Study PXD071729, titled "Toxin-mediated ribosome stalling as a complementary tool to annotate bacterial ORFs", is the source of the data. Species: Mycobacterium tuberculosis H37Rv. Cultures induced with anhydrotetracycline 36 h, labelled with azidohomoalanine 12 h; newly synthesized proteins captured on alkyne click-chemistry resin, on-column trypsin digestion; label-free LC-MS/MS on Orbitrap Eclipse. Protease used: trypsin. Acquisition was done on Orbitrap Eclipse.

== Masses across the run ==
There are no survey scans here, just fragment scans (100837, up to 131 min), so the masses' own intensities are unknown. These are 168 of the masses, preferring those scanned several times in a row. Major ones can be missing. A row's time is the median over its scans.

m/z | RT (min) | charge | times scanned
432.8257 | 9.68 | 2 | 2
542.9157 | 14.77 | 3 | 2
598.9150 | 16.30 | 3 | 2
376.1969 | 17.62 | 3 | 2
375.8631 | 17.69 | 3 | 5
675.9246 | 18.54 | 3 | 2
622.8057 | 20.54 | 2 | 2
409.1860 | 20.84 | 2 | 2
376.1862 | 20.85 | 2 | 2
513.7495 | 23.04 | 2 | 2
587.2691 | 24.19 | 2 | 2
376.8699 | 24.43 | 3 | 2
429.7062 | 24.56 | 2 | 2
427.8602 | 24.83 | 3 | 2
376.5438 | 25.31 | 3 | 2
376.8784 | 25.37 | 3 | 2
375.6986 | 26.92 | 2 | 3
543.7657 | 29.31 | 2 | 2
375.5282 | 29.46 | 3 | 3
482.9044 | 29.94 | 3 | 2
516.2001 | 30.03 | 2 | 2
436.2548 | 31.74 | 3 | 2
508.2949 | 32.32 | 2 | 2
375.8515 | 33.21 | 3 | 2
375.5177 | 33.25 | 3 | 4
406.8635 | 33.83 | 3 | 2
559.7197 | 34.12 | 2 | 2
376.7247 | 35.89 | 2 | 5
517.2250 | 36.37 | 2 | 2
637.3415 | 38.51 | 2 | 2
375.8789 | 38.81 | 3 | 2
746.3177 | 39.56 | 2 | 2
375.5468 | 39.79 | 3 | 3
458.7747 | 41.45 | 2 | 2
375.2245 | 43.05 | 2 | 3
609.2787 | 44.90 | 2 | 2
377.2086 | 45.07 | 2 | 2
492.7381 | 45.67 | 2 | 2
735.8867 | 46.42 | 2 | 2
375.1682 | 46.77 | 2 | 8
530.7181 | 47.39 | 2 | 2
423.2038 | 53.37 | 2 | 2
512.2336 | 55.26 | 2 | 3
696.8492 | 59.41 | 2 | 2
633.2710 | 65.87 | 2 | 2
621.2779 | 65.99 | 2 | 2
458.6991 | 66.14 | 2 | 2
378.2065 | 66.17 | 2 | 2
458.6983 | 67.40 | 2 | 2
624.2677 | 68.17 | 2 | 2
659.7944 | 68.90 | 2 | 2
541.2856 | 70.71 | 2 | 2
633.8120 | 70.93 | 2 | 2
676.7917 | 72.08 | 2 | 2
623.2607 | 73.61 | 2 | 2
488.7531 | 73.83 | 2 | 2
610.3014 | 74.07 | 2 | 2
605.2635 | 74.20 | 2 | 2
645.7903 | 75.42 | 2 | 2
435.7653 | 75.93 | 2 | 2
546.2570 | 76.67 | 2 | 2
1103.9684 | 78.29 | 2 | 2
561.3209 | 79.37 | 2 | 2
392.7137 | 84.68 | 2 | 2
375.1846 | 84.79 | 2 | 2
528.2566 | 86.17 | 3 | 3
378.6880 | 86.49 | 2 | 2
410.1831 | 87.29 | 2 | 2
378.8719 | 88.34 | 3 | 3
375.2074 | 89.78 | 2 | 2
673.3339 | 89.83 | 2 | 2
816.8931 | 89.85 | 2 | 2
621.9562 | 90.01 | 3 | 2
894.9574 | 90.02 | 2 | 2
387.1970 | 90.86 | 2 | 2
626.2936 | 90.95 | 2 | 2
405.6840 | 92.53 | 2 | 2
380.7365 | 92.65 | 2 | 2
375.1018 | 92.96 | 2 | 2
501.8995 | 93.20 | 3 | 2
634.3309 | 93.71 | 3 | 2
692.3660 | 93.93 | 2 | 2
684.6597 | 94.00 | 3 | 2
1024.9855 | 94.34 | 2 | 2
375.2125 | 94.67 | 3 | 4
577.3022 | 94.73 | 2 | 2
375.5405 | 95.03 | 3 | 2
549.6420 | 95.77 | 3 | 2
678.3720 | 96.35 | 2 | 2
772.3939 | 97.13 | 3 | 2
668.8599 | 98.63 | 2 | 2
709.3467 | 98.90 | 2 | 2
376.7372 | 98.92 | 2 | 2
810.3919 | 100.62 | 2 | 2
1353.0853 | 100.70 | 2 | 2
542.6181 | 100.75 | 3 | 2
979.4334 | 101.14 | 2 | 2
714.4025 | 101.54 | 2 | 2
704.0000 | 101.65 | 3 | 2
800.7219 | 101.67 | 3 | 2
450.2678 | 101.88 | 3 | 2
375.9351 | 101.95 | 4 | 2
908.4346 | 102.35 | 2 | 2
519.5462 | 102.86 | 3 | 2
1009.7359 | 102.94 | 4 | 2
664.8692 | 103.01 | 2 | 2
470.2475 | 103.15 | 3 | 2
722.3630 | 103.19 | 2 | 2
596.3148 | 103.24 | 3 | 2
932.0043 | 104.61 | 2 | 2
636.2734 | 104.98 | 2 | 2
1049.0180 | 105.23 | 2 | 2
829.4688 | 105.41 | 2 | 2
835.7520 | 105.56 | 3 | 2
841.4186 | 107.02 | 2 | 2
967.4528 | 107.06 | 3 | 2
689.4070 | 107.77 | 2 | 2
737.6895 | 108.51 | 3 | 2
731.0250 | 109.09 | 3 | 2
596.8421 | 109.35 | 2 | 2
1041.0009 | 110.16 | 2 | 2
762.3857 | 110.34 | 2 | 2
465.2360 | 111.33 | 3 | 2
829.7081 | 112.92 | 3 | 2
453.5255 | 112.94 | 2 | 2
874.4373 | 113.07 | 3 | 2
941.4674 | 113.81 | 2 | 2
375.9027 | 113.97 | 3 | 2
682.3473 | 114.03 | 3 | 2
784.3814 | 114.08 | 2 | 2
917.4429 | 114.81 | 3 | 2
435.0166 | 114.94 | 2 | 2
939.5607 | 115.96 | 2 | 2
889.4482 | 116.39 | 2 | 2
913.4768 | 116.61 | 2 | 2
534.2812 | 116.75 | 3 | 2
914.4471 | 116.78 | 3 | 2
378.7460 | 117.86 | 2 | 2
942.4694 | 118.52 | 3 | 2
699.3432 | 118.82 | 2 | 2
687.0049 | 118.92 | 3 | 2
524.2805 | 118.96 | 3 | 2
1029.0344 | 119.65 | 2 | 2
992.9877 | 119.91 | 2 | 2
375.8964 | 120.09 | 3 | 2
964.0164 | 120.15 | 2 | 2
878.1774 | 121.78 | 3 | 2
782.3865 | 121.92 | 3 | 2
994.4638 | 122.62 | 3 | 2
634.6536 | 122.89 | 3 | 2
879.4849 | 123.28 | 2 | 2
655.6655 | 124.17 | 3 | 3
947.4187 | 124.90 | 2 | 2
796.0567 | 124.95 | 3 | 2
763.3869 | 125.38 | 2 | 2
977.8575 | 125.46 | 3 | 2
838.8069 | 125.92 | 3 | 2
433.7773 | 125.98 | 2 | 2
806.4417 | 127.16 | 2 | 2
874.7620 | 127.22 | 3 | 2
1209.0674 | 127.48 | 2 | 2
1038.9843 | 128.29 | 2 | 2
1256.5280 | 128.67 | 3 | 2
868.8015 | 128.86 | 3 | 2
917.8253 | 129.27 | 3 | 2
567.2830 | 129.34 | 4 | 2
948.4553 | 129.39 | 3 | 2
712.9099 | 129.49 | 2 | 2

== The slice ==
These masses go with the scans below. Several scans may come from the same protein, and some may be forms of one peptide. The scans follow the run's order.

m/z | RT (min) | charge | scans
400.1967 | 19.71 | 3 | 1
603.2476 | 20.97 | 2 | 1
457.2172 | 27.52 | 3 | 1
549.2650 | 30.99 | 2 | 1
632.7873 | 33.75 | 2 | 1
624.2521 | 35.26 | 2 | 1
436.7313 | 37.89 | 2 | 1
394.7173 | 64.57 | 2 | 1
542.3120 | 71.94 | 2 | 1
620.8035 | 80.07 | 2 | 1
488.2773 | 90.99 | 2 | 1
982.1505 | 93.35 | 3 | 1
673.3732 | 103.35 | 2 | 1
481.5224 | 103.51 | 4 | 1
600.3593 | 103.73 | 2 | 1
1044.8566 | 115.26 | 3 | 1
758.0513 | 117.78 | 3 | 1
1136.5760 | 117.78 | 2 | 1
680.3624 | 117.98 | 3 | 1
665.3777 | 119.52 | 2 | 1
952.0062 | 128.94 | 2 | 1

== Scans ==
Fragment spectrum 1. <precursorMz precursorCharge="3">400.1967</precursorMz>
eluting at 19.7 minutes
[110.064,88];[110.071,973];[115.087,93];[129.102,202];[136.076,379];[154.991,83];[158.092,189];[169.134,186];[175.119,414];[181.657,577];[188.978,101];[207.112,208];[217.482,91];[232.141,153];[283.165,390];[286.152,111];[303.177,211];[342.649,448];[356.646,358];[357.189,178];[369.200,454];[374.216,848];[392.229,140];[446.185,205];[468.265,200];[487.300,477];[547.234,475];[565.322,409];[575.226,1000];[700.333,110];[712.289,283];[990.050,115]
Leading candidate: RC[+57.0215]EEHLAGAR (confidence 0.99)
Protein: Exodeoxyribonuclease 7 small subunit (xseB, P9WF29)
Matched peaks: 575.226 is b4; 110.071 is Imm-H; 374.216 is y4; 487.300 is y5; 547.234 is a4; 175.119 is y1; 356.646 is b5(2+); 712.289 is b5; 303.177 is y3; 446.185 is b3; 158.092 is y1-17; 357.189 is y4-17; 286.152 is y3-17

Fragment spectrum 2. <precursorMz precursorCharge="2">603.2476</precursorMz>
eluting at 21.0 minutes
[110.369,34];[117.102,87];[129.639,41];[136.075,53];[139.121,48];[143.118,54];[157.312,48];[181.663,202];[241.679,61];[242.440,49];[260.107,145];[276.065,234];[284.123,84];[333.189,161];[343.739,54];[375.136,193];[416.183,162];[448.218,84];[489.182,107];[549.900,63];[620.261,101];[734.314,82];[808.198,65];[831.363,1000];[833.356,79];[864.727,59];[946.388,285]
Leading candidate: VC[+57.0215]DPNGDDTGR (confidence 0.99)
Protein: Exodeoxyribonuclease 7 small subunit (xseB, P9WF29)
Matched peaks: 831.363 is y8; 946.388 is y9; 276.065 is int C[+57.0215]D; 375.136 is b3; 416.183 is y8(2+); 333.189 is y3; 260.107 is b2; 620.261 is y6; 448.218 is y4; 734.314 is y7

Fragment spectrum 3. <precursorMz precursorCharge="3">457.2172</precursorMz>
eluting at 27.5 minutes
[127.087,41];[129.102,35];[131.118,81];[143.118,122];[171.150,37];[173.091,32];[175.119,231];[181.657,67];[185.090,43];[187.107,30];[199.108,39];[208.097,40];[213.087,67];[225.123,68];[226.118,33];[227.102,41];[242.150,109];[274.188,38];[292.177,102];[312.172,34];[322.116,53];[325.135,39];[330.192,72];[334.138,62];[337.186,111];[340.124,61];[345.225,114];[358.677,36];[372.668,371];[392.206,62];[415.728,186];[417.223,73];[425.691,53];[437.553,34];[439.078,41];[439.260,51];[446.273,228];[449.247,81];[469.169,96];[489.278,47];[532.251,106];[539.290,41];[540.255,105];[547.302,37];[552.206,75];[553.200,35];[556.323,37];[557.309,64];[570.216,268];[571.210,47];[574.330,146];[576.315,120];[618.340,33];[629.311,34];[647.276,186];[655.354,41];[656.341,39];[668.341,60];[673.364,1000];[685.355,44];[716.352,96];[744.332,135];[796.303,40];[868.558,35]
Leading candidate: DSHETPEQTAVR (confidence 0.99)
Protein: Putative 8-oxo-dGTP diphosphatase 3 (mutT3, P9WIX9)
Matched peaks: 570.216 is b5; 175.119 is y1; 446.273 is y4; 574.330 is y5; 345.225 is y3; 469.169 is b4; 552.206 is b5-18; 557.309 is y5-17; 334.138 is b6(2+); 392.206 is y7-17(2+); 340.124 is b3; 322.116 is b3-18; 685.355 is y6-18; 796.303 is b7; 325.135 is b6-18(2+); 274.188 is y2; 556.323 is y5-18

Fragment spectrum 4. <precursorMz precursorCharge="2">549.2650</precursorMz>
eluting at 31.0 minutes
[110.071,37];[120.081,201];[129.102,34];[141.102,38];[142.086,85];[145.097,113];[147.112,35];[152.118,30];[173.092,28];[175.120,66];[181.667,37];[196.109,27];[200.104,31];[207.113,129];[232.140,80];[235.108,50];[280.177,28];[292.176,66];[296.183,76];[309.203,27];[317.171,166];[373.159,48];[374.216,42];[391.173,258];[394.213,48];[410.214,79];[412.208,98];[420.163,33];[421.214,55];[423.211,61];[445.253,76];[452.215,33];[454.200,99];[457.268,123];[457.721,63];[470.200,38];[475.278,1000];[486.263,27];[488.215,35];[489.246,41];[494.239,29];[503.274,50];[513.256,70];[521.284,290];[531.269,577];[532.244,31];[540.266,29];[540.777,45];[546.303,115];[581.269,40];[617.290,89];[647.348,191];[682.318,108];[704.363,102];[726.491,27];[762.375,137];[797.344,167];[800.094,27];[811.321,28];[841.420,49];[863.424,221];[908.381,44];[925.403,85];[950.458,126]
Leading candidate: FSTDTTAAQR (confidence 0.99)
Protein: Uridylate kinase (pyrH, P9WHK5)
Matched peaks: 863.424 is y8; 120.081 is Imm-F; 647.348 is y6; 762.375 is y7; 207.113 is a2; 950.458 is y9; 546.303 is y5; 445.253 is y4; 175.120 is y1; 423.211 is y8-18(2+); 235.108 is b2; 374.216 is y3; 540.266 is p-18(2+)

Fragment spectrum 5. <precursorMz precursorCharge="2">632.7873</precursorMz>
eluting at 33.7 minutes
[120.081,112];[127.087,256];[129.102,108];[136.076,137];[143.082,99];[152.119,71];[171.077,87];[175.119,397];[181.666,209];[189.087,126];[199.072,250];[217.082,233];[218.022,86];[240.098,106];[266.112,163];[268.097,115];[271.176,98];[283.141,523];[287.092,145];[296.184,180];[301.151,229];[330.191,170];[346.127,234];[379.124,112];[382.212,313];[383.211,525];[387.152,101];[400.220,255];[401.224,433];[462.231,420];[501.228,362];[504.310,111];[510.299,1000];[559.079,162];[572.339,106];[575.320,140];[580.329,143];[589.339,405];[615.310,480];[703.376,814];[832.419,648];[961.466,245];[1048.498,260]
Leading candidate: ESSEEAGLSAER (confidence 0.99)
Protein: Putative 8-oxo-dGTP diphosphatase 3 (mutT3, P9WIX9)
Matched peaks: 703.376 is y7; 832.419 is y8; 615.310 is y6-17; 462.231 is y4; 175.119 is y1; 1048.498 is y10; 199.072 is b2-18; 961.466 is y9; 346.127 is int SEE; 217.082 is b2; 575.320 is y5; 189.087 is a2; 387.152 is int EEAG

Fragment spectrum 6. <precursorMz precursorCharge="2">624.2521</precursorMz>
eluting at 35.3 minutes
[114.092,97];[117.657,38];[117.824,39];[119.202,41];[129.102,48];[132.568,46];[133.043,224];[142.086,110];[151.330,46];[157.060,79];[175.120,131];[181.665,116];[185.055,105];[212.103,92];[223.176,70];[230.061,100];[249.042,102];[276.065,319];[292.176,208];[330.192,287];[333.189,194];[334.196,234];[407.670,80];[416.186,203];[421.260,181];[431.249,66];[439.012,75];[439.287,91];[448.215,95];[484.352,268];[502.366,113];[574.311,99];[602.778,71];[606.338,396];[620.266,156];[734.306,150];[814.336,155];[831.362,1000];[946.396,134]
Against scan 2, this peptide measures about 42.01 Da heavier. The peaks in common include scan 2's y3, y4, y6, y7, y8, y8(2+) and y9.
Leading candidate: [+42.0106]-VC[+57.0215]DPNGDDTGR (confidence 0.99)
Protein: Exodeoxyribonuclease 7 small subunit (xseB, P9WF29)
Matched peaks: 831.362 is y8; 276.065 is int C[+57.0215]D; 133.043 is Imm-C(cam); 416.186 is y8(2+); 333.189 is y3; 620.266 is y6; 814.336 is y8-17; 734.306 is y7; 946.396 is y9; 175.120 is y1; 142.086 is b1; 114.092 is a1; 448.215 is y4; 212.103 is int PN; 407.670 is y8-17(2+)

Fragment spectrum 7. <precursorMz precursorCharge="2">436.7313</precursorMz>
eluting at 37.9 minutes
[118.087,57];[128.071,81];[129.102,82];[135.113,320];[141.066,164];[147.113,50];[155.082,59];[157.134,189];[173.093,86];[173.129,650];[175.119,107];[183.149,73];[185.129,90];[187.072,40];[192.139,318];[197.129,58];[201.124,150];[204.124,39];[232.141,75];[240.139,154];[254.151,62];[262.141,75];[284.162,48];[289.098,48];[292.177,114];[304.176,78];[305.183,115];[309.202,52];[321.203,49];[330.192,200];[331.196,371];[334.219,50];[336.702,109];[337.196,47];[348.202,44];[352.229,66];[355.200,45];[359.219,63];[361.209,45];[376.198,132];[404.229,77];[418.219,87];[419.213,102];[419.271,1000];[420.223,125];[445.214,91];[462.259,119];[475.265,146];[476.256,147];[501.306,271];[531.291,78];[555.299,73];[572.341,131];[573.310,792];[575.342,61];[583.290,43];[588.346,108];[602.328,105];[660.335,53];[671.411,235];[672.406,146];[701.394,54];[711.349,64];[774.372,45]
Leading candidate: LADPPMTK (confidence 0.98)
Protein: Probable cell division protein WhiA (whiA, P9WF45)
Matched peaks: 573.310 is y5; 157.134 is a2; 476.256 is y4; 185.129 is b2; 129.102 is y1-18; 555.299 is y5-18; 147.113 is y1
Probably mixed in: TVVAPVSAK (2+), giving 201.124 is b2; 305.183 is y3; 501.306 is y5; 572.341 is y6; 671.411 is y7

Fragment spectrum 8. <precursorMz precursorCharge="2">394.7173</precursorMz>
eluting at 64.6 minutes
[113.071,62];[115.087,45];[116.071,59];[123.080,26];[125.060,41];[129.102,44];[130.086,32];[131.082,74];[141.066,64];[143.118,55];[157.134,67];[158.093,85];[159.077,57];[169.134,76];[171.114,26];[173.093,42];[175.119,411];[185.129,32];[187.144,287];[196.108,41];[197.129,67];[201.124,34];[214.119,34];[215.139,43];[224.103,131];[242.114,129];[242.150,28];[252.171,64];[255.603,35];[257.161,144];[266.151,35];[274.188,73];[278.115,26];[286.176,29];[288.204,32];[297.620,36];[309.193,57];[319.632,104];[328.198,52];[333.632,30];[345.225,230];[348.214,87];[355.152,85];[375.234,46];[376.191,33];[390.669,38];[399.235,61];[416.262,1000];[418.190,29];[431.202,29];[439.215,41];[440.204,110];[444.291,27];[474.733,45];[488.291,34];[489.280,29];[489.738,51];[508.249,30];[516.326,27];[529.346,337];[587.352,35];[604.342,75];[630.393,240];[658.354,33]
Leading candidate: [+42.0106]-AATSAAVR (confidence 0.85)
Protein: Uncharacterized protein (ERS007703_04633, A0A0T9FGI2)
Matched peaks: 416.262 is y4; 175.119 is y1; 345.225 is y3; 257.161 is y2-17; 158.093 is y1-17; 604.342 is y6; 274.188 is y2; 399.235 is y4-17; 328.198 is y3-17; 658.354 is y7-17; 242.150 is int AAV

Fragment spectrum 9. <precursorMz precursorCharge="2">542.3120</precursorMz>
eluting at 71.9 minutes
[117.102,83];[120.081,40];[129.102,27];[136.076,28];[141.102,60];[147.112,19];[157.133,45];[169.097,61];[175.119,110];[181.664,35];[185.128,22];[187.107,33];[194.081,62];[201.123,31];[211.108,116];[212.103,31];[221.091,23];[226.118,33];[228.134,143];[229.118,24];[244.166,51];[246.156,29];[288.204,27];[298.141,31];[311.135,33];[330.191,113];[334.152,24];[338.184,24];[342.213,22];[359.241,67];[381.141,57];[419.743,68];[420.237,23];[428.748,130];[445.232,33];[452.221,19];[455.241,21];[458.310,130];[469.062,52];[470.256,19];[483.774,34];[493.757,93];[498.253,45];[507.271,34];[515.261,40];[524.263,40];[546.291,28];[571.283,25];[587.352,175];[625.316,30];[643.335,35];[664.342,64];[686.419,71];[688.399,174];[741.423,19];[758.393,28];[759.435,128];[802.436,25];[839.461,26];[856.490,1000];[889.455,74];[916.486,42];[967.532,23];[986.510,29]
Leading candidate: VQPATEVIAR (confidence 0.99)
Protein: Ribonuclease VapC10 (vapC10, P9WFA7)
Matched peaks: 856.490 is y8; 587.352 is y5; 688.399 is y6; 228.134 is b2; 428.748 is y8(2+); 458.310 is y4; 759.435 is y7; 211.108 is b2-17; 175.119 is y1; 419.743 is y8-18(2+); 359.241 is y3; 169.097 is int PA; 141.102 is int PA-28; 157.133 is int IA-28; 498.253 is int PATEV; 483.774 is y9-18(2+); 226.118 is int QP; 201.123 is int EV-28; 246.156 is y2; 839.461 is y8-17; 229.118 is int EV; 420.237 is y8-17(2+); 185.128 is int IA; 342.213 is y3-17; 741.423 is y7-18

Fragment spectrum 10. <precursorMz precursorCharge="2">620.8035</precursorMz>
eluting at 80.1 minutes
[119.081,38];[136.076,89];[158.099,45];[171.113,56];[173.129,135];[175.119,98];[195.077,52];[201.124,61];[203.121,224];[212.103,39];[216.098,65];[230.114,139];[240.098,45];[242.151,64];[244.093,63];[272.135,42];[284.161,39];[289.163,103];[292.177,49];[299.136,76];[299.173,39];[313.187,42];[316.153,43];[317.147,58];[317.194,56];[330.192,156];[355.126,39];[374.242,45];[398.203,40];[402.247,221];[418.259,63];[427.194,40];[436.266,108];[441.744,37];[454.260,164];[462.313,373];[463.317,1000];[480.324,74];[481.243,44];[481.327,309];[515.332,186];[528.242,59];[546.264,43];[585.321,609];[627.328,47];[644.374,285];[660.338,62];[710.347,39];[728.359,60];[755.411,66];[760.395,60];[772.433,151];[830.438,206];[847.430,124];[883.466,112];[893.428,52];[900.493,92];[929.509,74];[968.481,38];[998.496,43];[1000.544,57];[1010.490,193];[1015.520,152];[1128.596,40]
Leading candidate: MVYSTNLDAAR (confidence 0.90)
Protein: Secreted protein (A4S10_00406, A0A045J2K4)
Matched peaks: 203.121 is a2; 1010.490 is y9; 847.430 is y8; 175.119 is y1; 136.076 is Imm-Y; 760.395 is y7; 317.194 is y3
Probably mixed in: TQSQTVTVDQQEILNR (3+), giving 230.114 is b2; 289.163 is y2; 317.147 is b3; 402.247 is y3; 515.332 is y4; 644.374 is y5; 772.433 is y6; 900.493 is y7; 1015.520 is y8

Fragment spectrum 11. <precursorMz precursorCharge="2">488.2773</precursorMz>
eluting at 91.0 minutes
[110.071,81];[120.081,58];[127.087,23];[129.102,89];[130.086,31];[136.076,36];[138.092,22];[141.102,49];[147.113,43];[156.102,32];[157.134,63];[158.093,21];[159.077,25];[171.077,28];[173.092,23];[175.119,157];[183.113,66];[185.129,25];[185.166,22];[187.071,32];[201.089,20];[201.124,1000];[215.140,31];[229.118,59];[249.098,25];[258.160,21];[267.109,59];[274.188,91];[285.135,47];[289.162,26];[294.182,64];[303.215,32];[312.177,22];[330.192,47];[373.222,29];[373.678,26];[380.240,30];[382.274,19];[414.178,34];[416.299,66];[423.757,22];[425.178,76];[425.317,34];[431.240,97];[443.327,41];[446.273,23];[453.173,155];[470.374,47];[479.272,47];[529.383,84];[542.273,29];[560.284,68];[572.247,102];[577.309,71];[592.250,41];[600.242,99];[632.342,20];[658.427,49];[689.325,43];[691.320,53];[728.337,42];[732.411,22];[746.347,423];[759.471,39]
Leading candidate: ESTEILKR (confidence 0.90)
Protein: Secreted protein (A4S10_00406, A0A045J2K4)
Matched peaks: 175.119 is y1; 529.383 is y4; 416.299 is y3; 658.427 is y5; 479.272 is p-18(2+); 759.471 is y6; 303.215 is y2; 380.240 is y6(2+); 423.757 is y7(2+); 158.093 is y1-17
Probably mixed in: DLGEEHFK (2+), giving 147.113 is y1; 229.118 is b2; 294.182 is y2; 431.240 is y3; 560.284 is y4; 689.325 is y5; 746.347 is y6

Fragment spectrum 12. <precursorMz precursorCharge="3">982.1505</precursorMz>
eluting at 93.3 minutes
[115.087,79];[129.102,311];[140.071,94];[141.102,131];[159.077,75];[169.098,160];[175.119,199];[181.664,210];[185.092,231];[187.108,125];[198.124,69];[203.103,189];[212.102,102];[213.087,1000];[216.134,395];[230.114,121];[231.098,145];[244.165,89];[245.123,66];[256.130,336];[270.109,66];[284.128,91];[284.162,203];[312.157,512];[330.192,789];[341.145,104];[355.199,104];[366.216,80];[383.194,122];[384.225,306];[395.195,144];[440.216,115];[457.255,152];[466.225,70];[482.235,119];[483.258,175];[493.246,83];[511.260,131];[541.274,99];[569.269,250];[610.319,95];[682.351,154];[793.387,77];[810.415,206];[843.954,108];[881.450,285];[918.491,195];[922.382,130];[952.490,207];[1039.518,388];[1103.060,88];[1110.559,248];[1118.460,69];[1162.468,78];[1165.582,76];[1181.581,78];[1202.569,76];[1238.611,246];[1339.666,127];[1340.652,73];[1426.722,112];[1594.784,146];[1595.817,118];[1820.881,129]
Leading candidate: TEPDVAGAPASKPEPASTGAASAAQLSGYSR (confidence 0.99)
Protein: Uridylate kinase (pyrH, P9WHK5)
Matched peaks: 213.087 is b2-18; 312.157 is int PDV; 1039.518 is y10; 256.130 is int PAS; 384.225 is int PASK; 881.450 is y8; 569.269 is y5; 1110.559 is y11; 1238.611 is y13; 952.490 is y9; 810.415 is y7; 175.119 is y1; 203.103 is a2; 682.351 is y6; 1594.784 is y17; 231.098 is b2; 395.195 is int PEPA; 511.260 is y10-18(2+); 1820.881 is y19; 1339.666 is y14; 383.194 is int PDVA; 230.114 is int TGA; 482.235 is y4; 440.216 is int PDVAG; 355.199 is int KPE; 212.102 is int TGA-18; 610.319 is int PASKPE; 1181.581 is y12; 793.387 is y7-17; 245.123 is y2-17

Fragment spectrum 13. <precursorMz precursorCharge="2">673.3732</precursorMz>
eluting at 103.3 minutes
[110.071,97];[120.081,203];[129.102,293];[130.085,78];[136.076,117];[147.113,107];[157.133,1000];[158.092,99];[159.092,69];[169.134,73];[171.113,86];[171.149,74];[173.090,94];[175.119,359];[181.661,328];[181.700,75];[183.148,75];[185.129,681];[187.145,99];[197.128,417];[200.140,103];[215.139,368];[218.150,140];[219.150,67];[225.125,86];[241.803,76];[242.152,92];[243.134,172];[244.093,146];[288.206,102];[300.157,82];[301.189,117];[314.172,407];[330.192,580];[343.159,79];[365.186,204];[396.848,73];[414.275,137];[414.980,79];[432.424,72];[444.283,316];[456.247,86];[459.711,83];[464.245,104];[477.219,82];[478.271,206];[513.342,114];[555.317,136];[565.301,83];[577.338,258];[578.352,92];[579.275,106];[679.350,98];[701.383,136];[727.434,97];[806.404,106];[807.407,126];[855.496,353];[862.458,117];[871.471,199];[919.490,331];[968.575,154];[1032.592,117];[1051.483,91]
Leading candidate: ALEIGADVVLM[+15.9949]AK (confidence 0.99)
Protein: Uridylate kinase (pyrH, P9WHK5)
Matched peaks: 157.133 is a2; 185.129 is b2; 330.192 is y6-17(2+); 314.172 is b3; 855.496 is y9-64; 919.490 is y9; 129.102 is y1-18; 577.338 is y5; 478.271 is y4; 365.186 is y3; 968.575 is y10-64; 244.093 is int GAD; 218.150 is y2; 555.317 is b6; 862.458 is y8; 1032.592 is y10; 301.189 is y3-64; 513.342 is y5-64; 147.113 is y1; 200.140 is y2-18; 727.434 is y7-64; 242.152 is int IGA; 300.157 is int EIG; 343.159 is int GADV; 130.085 is y1-17

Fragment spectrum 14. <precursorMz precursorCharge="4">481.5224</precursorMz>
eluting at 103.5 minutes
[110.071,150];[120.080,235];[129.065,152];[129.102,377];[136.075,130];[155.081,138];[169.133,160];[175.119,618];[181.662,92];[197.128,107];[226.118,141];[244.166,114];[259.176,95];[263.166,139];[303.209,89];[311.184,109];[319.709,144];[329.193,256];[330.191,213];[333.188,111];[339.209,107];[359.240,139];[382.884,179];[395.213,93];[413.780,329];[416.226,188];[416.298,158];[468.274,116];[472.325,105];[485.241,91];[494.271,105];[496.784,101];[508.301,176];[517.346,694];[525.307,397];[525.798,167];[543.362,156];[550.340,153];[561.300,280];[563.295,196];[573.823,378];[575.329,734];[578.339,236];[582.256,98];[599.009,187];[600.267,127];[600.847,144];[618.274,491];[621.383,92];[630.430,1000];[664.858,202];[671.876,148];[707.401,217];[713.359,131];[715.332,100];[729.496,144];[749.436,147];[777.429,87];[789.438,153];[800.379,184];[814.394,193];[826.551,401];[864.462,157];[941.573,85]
Leading candidate: GAAPGRPVAPGGPAELPPRR (confidence 0.90)
Protein: Secreted protein (A4S10_00406, A0A045J2K4)
Matched peaks: 575.329 is y17(3+); 175.119 is y1; 573.823 is y11(2+); 578.339 is int PGRPVA; 707.401 is y14(2+); 599.009 is y18(3+); 382.884 is y11(3+); 508.301 is y4-17; 129.065 is b2; 749.436 is y6-18; 319.709 is y5(2+); 226.118 is int APG; 263.166 is y4(2+); 468.274 is y8(2+); 311.184 is int PGR; 496.784 is y9(2+); 621.383 is y5-17; 777.429 is b9
Probably mixed in: DKTGTDPVITLKR (3+), giving 416.298 is y3; 517.346 is y4; 618.274 is b6; 630.430 is y5; 729.496 is y6; 814.394 is b8; 826.551 is y7; 941.573 is y8

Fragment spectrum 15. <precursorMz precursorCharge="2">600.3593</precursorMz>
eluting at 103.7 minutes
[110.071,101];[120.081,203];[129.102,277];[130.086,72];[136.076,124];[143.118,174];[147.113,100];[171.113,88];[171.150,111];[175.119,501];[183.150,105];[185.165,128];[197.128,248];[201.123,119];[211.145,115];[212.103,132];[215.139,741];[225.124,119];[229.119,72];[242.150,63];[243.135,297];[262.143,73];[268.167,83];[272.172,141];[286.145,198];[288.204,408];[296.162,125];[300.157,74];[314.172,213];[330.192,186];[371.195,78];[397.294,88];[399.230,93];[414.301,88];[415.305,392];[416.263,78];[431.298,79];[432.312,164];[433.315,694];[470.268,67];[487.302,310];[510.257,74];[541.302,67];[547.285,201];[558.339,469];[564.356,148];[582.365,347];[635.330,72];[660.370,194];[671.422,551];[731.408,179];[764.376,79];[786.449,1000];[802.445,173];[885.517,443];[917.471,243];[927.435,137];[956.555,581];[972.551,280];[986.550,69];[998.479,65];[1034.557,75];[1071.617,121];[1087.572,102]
Leading candidate: KVGTNVVVDLR (confidence 0.90)
Protein: Secreted protein (A4S10_00406, A0A045J2K4)
Matched peaks: 175.119 is y1; 288.204 is y2; 972.551 is y9; 1071.617 is y10; 211.145 is b2-17; 399.230 is y7-17(2+); 268.167 is b3-17
Probably mixed in: ELAVDLAALQR (2+), giving 243.135 is b2; 314.172 is b3; 416.263 is y3; 487.302 is y4; 558.339 is y5; 671.422 is y6; 786.449 is y7; 885.517 is y8; 956.555 is y9

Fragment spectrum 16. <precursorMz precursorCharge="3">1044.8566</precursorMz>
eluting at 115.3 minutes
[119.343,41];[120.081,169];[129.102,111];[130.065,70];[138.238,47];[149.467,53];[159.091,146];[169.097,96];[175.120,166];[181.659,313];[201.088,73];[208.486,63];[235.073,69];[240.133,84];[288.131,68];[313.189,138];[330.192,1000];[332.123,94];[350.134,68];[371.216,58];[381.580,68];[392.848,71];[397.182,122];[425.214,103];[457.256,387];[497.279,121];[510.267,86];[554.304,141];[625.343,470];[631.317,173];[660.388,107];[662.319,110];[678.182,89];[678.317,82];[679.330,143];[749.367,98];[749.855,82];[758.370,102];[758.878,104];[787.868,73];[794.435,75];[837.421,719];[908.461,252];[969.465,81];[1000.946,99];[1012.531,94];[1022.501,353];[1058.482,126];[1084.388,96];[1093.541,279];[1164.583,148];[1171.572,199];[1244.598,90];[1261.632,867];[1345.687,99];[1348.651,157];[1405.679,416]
Leading candidate: FSDPSKPNGQIWTGVIGSPAANAPDAGPPQR (confidence 0.99)
Protein: Alanine and proline-rich secreted protein Apa (apa, P9WIR7)
Matched peaks: 1261.632 is y13; 837.421 is y8; 625.343 is y6; 1405.679 is y15; 1022.501 is y10; 1093.541 is y11; 908.461 is y9; 1171.572 is b11; 631.317 is y13(2+); 120.081 is Imm-F; 175.120 is y1; 1348.651 is y14; 1164.583 is y12; 159.091 is Imm-W; 679.330 is b12(2+); 554.304 is y5; 313.189 is int PSK; 1058.482 is b10; 397.182 is int PNGQ; 497.279 is y4; 662.319 is b6; 758.878 is b14(2+) iso1; 425.214 is int PAANA; 758.370 is b14(2+); 749.367 is b14-18(2+); 169.097 is int PA; 332.123 is b3-18; 1244.598 is y13-17; 510.267 is int PNGQI; 240.133 is int PAA; 749.855 is b14-17(2+); 350.134 is b3

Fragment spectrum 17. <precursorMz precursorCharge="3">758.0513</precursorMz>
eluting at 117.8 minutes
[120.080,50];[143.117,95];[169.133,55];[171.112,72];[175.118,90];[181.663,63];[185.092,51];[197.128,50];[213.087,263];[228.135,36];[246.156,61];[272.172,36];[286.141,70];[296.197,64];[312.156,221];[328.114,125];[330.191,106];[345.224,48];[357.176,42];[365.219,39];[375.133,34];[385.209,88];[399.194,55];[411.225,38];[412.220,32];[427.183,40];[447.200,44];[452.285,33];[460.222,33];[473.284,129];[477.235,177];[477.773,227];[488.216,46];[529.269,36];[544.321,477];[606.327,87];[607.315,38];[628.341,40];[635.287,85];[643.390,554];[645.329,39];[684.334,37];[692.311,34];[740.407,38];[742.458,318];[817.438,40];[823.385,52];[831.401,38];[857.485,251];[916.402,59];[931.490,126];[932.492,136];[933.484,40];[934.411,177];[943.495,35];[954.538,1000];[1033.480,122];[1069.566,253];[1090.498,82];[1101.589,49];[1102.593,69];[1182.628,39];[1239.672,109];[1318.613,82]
Leading candidate: LGGEMFGGGQVGLDPDVVAQVAR (confidence 0.99)
Protein: Uridylate kinase (pyrH, P9WHK5)
Matched peaks: 954.538 is y9; 643.390 is y6; 544.321 is y5; 742.458 is y7; 213.087 is int DP; 1069.566 is y10; 857.485 is y8; 477.773 is y9(2+); 312.156 is int PDV; 934.411 is b10; 473.284 is y4; 328.114 is int DPD; 1033.480 is b11; 1239.672 is y12; 143.117 is a2; 175.118 is y1; 385.209 is int VGLD; 635.287 is b6; 1318.613 is b14; 1090.498 is b12; 171.112 is b2; 286.141 is int GLD; 246.156 is y2; 916.402 is b10-18; 185.092 is int DP-28; 120.080 is Imm-F; 345.224 is y3; 488.216 is b5; 357.176 is b4; 427.183 is int DPDV; 411.225 is int PDVV; 228.135 is b3; 692.311 is b7; 375.133 is int GGEM; 460.222 is a5

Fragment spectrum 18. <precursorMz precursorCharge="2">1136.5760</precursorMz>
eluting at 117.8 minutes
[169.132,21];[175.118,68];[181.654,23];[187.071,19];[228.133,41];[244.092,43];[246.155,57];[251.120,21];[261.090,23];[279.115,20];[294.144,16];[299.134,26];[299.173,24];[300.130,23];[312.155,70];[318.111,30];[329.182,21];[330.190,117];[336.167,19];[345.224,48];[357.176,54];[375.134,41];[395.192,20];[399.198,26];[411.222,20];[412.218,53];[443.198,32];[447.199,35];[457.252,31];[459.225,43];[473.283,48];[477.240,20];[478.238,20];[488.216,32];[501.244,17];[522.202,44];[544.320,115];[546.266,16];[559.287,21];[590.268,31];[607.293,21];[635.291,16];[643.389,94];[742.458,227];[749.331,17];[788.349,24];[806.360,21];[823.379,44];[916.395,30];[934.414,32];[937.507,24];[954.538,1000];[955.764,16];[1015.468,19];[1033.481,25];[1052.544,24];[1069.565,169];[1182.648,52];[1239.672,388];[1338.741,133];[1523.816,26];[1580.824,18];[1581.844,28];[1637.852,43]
Same neutral mass as scan 17, in a different charge state and at about the same time. The peaks in common include scan 17's y3, y4, y5, y6, y7, y9, y10 and y12.
Leading candidate: LGGEMFGGGQVGLDPDVVAQVAR (confidence 0.99)
Protein: Uridylate kinase (pyrH, P9WHK5)
Matched peaks: 954.538 is y9; 1239.672 is y12; 742.458 is y7; 1069.565 is y10; 1338.741 is y13; 544.320 is y5; 643.389 is y6; 312.155 is int PDV; 175.118 is y1; 246.155 is y2; 357.176 is b4; 1182.648 is y11; 473.283 is y4; 345.224 is y3; 244.092 is int GGE; 1637.852 is y17; 228.133 is b3; 375.134 is int GGEM; 488.216 is b5; 934.414 is b10; 318.111 is int GEM; 916.395 is b10-18; 1523.816 is y15; 1033.481 is b11; 1052.544 is y10-17; 788.349 is b9-18; 299.173 is int VAQ; 937.507 is y9-17; 261.090 is int EM; 300.130 is int GGGQ; 251.120 is int MF-28; 607.293 is a6; 329.182 is a4; 806.360 is b9; 279.115 is int MF; 411.222 is int PDVV; 187.071 is int GE; 1015.468 is b11-18; 1580.824 is y16; 749.331 is b8; 635.291 is b6

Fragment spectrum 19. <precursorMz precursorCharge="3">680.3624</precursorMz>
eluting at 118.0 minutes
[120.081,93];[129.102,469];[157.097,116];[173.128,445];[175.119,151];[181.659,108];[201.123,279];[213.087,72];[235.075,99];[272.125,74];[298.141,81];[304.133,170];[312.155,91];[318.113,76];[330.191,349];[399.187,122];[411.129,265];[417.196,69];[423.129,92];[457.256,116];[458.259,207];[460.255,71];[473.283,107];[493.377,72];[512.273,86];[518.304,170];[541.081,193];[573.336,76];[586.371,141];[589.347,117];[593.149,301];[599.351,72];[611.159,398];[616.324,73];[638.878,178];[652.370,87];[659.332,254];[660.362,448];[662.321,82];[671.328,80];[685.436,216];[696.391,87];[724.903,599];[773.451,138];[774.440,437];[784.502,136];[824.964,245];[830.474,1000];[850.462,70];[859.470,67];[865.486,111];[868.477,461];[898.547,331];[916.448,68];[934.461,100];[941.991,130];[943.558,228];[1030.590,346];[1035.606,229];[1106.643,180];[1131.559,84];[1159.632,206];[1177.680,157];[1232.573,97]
Leading candidate: GVM[+15.9949]STVGDVAAHNVVLGQIR (confidence 0.99)
Protein: Secreted protein (A4S10_00406, A0A045J2K4)
Matched peaks: 724.903 is y14(2+); 129.102 is a2; 868.477 is y17(2+); 774.440 is y15(2+); 898.547 is y8; 824.964 is y16(2+); 1035.606 is y9; 685.436 is y6; 1106.643 is y10; 638.878 is y12(2+); 518.304 is y9(2+); 304.133 is b3; 1177.680 is y11; 175.119 is y1; 586.371 is y5; 784.502 is y7; 941.991 is y18(2+); 589.347 is y11(2+); 157.097 is b2; 473.283 is y4; 696.391 is y13(2+); 272.125 is int VGD; 859.470 is y17-18(2+)
Probably mixed in: SLESLGISLEGVR (2+), giving 201.123 is b2; 417.196 is b4; 460.255 is y4; 573.336 is y5; 773.451 is y7; 830.474 is y8; 943.558 is y9; 1030.590 is y10; 1159.632 is y11

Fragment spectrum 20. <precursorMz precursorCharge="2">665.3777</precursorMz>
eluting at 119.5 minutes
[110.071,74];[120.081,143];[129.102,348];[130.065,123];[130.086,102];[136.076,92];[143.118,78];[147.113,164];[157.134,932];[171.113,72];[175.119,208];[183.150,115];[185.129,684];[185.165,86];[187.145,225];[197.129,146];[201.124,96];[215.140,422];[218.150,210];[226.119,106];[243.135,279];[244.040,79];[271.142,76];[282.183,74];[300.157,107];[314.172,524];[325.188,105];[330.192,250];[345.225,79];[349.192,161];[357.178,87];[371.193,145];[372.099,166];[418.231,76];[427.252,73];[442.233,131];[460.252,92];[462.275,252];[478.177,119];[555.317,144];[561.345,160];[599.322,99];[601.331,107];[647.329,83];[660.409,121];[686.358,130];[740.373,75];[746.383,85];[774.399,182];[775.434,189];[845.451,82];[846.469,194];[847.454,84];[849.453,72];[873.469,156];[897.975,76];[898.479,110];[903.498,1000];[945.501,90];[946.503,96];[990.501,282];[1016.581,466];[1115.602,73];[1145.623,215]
Against scan 13, this peptide measures about 15.99 Da lighter. Shared peaks include that scan's b2, b3, b6, y1 and y2. Moved by the same mass: scan 13's y3 to 349.192, y4 to 462.275, y5 to 561.345, y8 to 846.469, y9 to 903.498.
Leading candidate: ALEIGADVVLMAK (confidence 0.99)
Protein: Uridylate kinase (pyrH, P9WHK5)
Matched peaks: 903.498 is y9; 157.134 is a2; 185.129 is b2; 314.172 is b3; 1016.581 is y10; 215.140 is int LE-28; 129.102 is y1-18; 243.135 is int LE; 462.275 is y4; 1145.623 is y11; 218.150 is y2; 846.469 is y8; 775.434 is y7; 147.113 is y1; 349.192 is y3; 561.345 is y5; 555.317 is b6; 660.409 is y6; 130.086 is y1-17; 201.124 is y2-17; 357.178 is int IGAD; 143.118 is int IG-28; 427.252 is b4; 171.113 is int IG
Probably mixed in: ADIALVVADAGWK (2+), giving 300.157 is b3; 371.193 is b4; 746.383 is y7; 845.451 is y8

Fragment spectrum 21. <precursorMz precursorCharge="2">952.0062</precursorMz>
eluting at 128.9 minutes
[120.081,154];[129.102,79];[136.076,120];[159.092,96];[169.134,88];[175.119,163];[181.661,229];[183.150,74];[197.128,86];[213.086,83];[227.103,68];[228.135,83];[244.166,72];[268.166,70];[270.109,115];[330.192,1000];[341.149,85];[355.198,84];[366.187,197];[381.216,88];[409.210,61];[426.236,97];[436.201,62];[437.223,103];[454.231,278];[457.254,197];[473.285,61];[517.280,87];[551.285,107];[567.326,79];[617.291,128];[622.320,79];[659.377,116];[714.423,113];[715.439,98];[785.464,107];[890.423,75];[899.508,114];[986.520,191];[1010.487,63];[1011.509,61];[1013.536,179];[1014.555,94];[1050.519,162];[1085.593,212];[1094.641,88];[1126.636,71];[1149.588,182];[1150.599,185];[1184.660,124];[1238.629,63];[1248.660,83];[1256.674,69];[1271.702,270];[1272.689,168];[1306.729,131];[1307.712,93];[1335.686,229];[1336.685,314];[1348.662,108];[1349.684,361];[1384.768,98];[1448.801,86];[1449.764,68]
Leading candidate: DGPLAISVVSTAELIGGM[+15.9949]R with an M+1 precursor (confidence 0.90)
Protein: Ribonuclease VapC10 (vapC10, P9WFA7)
Matched peaks: 1336.685 is y13 iso1; 454.231 is b5; 1271.702 is y13-64; 1335.686 is y13; 1085.593 is y11-64; 986.520 is y10-64; 1150.599 is y11 iso1; 1149.588 is y11; 175.119 is y1; 1050.519 is y10; 1184.660 is y12-64; 270.109 is b3; 426.236 is a5; 1448.801 is y14; 1248.660 is y12; 436.201 is y4

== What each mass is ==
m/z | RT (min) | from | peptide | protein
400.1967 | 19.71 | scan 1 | RC[+57.0215]EEHLAGAR | xseB
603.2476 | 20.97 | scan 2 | VC[+57.0215]DPNGDDTGR | xseB
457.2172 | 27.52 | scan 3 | DSHETPEQTAVR | mutT3
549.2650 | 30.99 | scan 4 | FSTDTTAAQR | pyrH
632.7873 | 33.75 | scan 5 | ESSEEAGLSAER | mutT3
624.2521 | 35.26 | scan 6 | [+42.0106]-VC[+57.0215]DPNGDDTGR | xseB
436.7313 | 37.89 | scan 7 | LADPPMTK | whiA
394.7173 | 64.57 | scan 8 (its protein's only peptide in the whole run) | [+42.0106]-AATSAAVR | Uncharacterized protein (A0A0T9FGI2) (rests on one peptide)
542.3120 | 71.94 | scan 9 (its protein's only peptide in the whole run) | VQPATEVIAR | vapC10 (rests on one peptide)
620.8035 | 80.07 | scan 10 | MVYSTNLDAAR | Secreted protein (A0A045J2K4)
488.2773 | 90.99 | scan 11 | ESTEILKR | Secreted protein (A0A045J2K4)
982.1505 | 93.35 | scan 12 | TEPDVAGAPASKPEPASTGAASAAQLSGYSR | pyrH
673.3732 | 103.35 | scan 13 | ALEIGADVVLM[+15.9949]AK | pyrH
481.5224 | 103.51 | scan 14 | GAAPGRPVAPGGPAELPPRR | Secreted protein (A0A045J2K4)
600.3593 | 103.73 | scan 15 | KVGTNVVVDLR | Secreted protein (A0A045J2K4)
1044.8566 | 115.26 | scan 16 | FSDPSKPNGQIWTGVIGSPAANAPDAGPPQR | apa
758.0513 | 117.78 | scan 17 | LGGEMFGGGQVGLDPDVVAQVAR | pyrH
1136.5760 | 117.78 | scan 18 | LGGEMFGGGQVGLDPDVVAQVAR | pyrH
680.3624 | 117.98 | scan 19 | GVM[+15.9949]STVGDVAAHNVVLGQIR | Secreted protein (A0A045J2K4)
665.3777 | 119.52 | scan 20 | ALEIGADVVLMAK | pyrH
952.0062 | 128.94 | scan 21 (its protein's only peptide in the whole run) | DGPLAISVVSTAELIGGM[+15.9949]R with an M+1 precursor | vapC10 (rests on one peptide)

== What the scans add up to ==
- Scans 1, 2 and 6: 2 peptides of Exodeoxyribonuclease 7 small subunit (xseB, P9WF29). These scans cover residues 2-12 and 61-70 of its 85 residues.
- Scans 3 and 5: 2 peptides of Putative 8-oxo-dGTP diphosphatase 3 (mutT3, P9WIX9). These scans cover residues 73-96 of its 217 residues.
- Scans 4, 12, 13, 17, 18 and 20: 4 peptides of Uridylate kinase (pyrH, P9WHK5). These scans cover residues 2-32, 37-59 and 163-185 of its 261 residues.
- Scans 9 and 21: 2 peptides of Ribonuclease VapC10 (vapC10, P9WFA7). These scans cover residues 29-47 and 63-72 of its 133 residues.
- Scans 10, 11, 14, 15 and 19: 5 peptides of Secreted protein (A4S10_00406, A0A045J2K4). These scans cover residues 48-55, 59-78, 99-109, 131-141 and 216-235 of its 284 residues.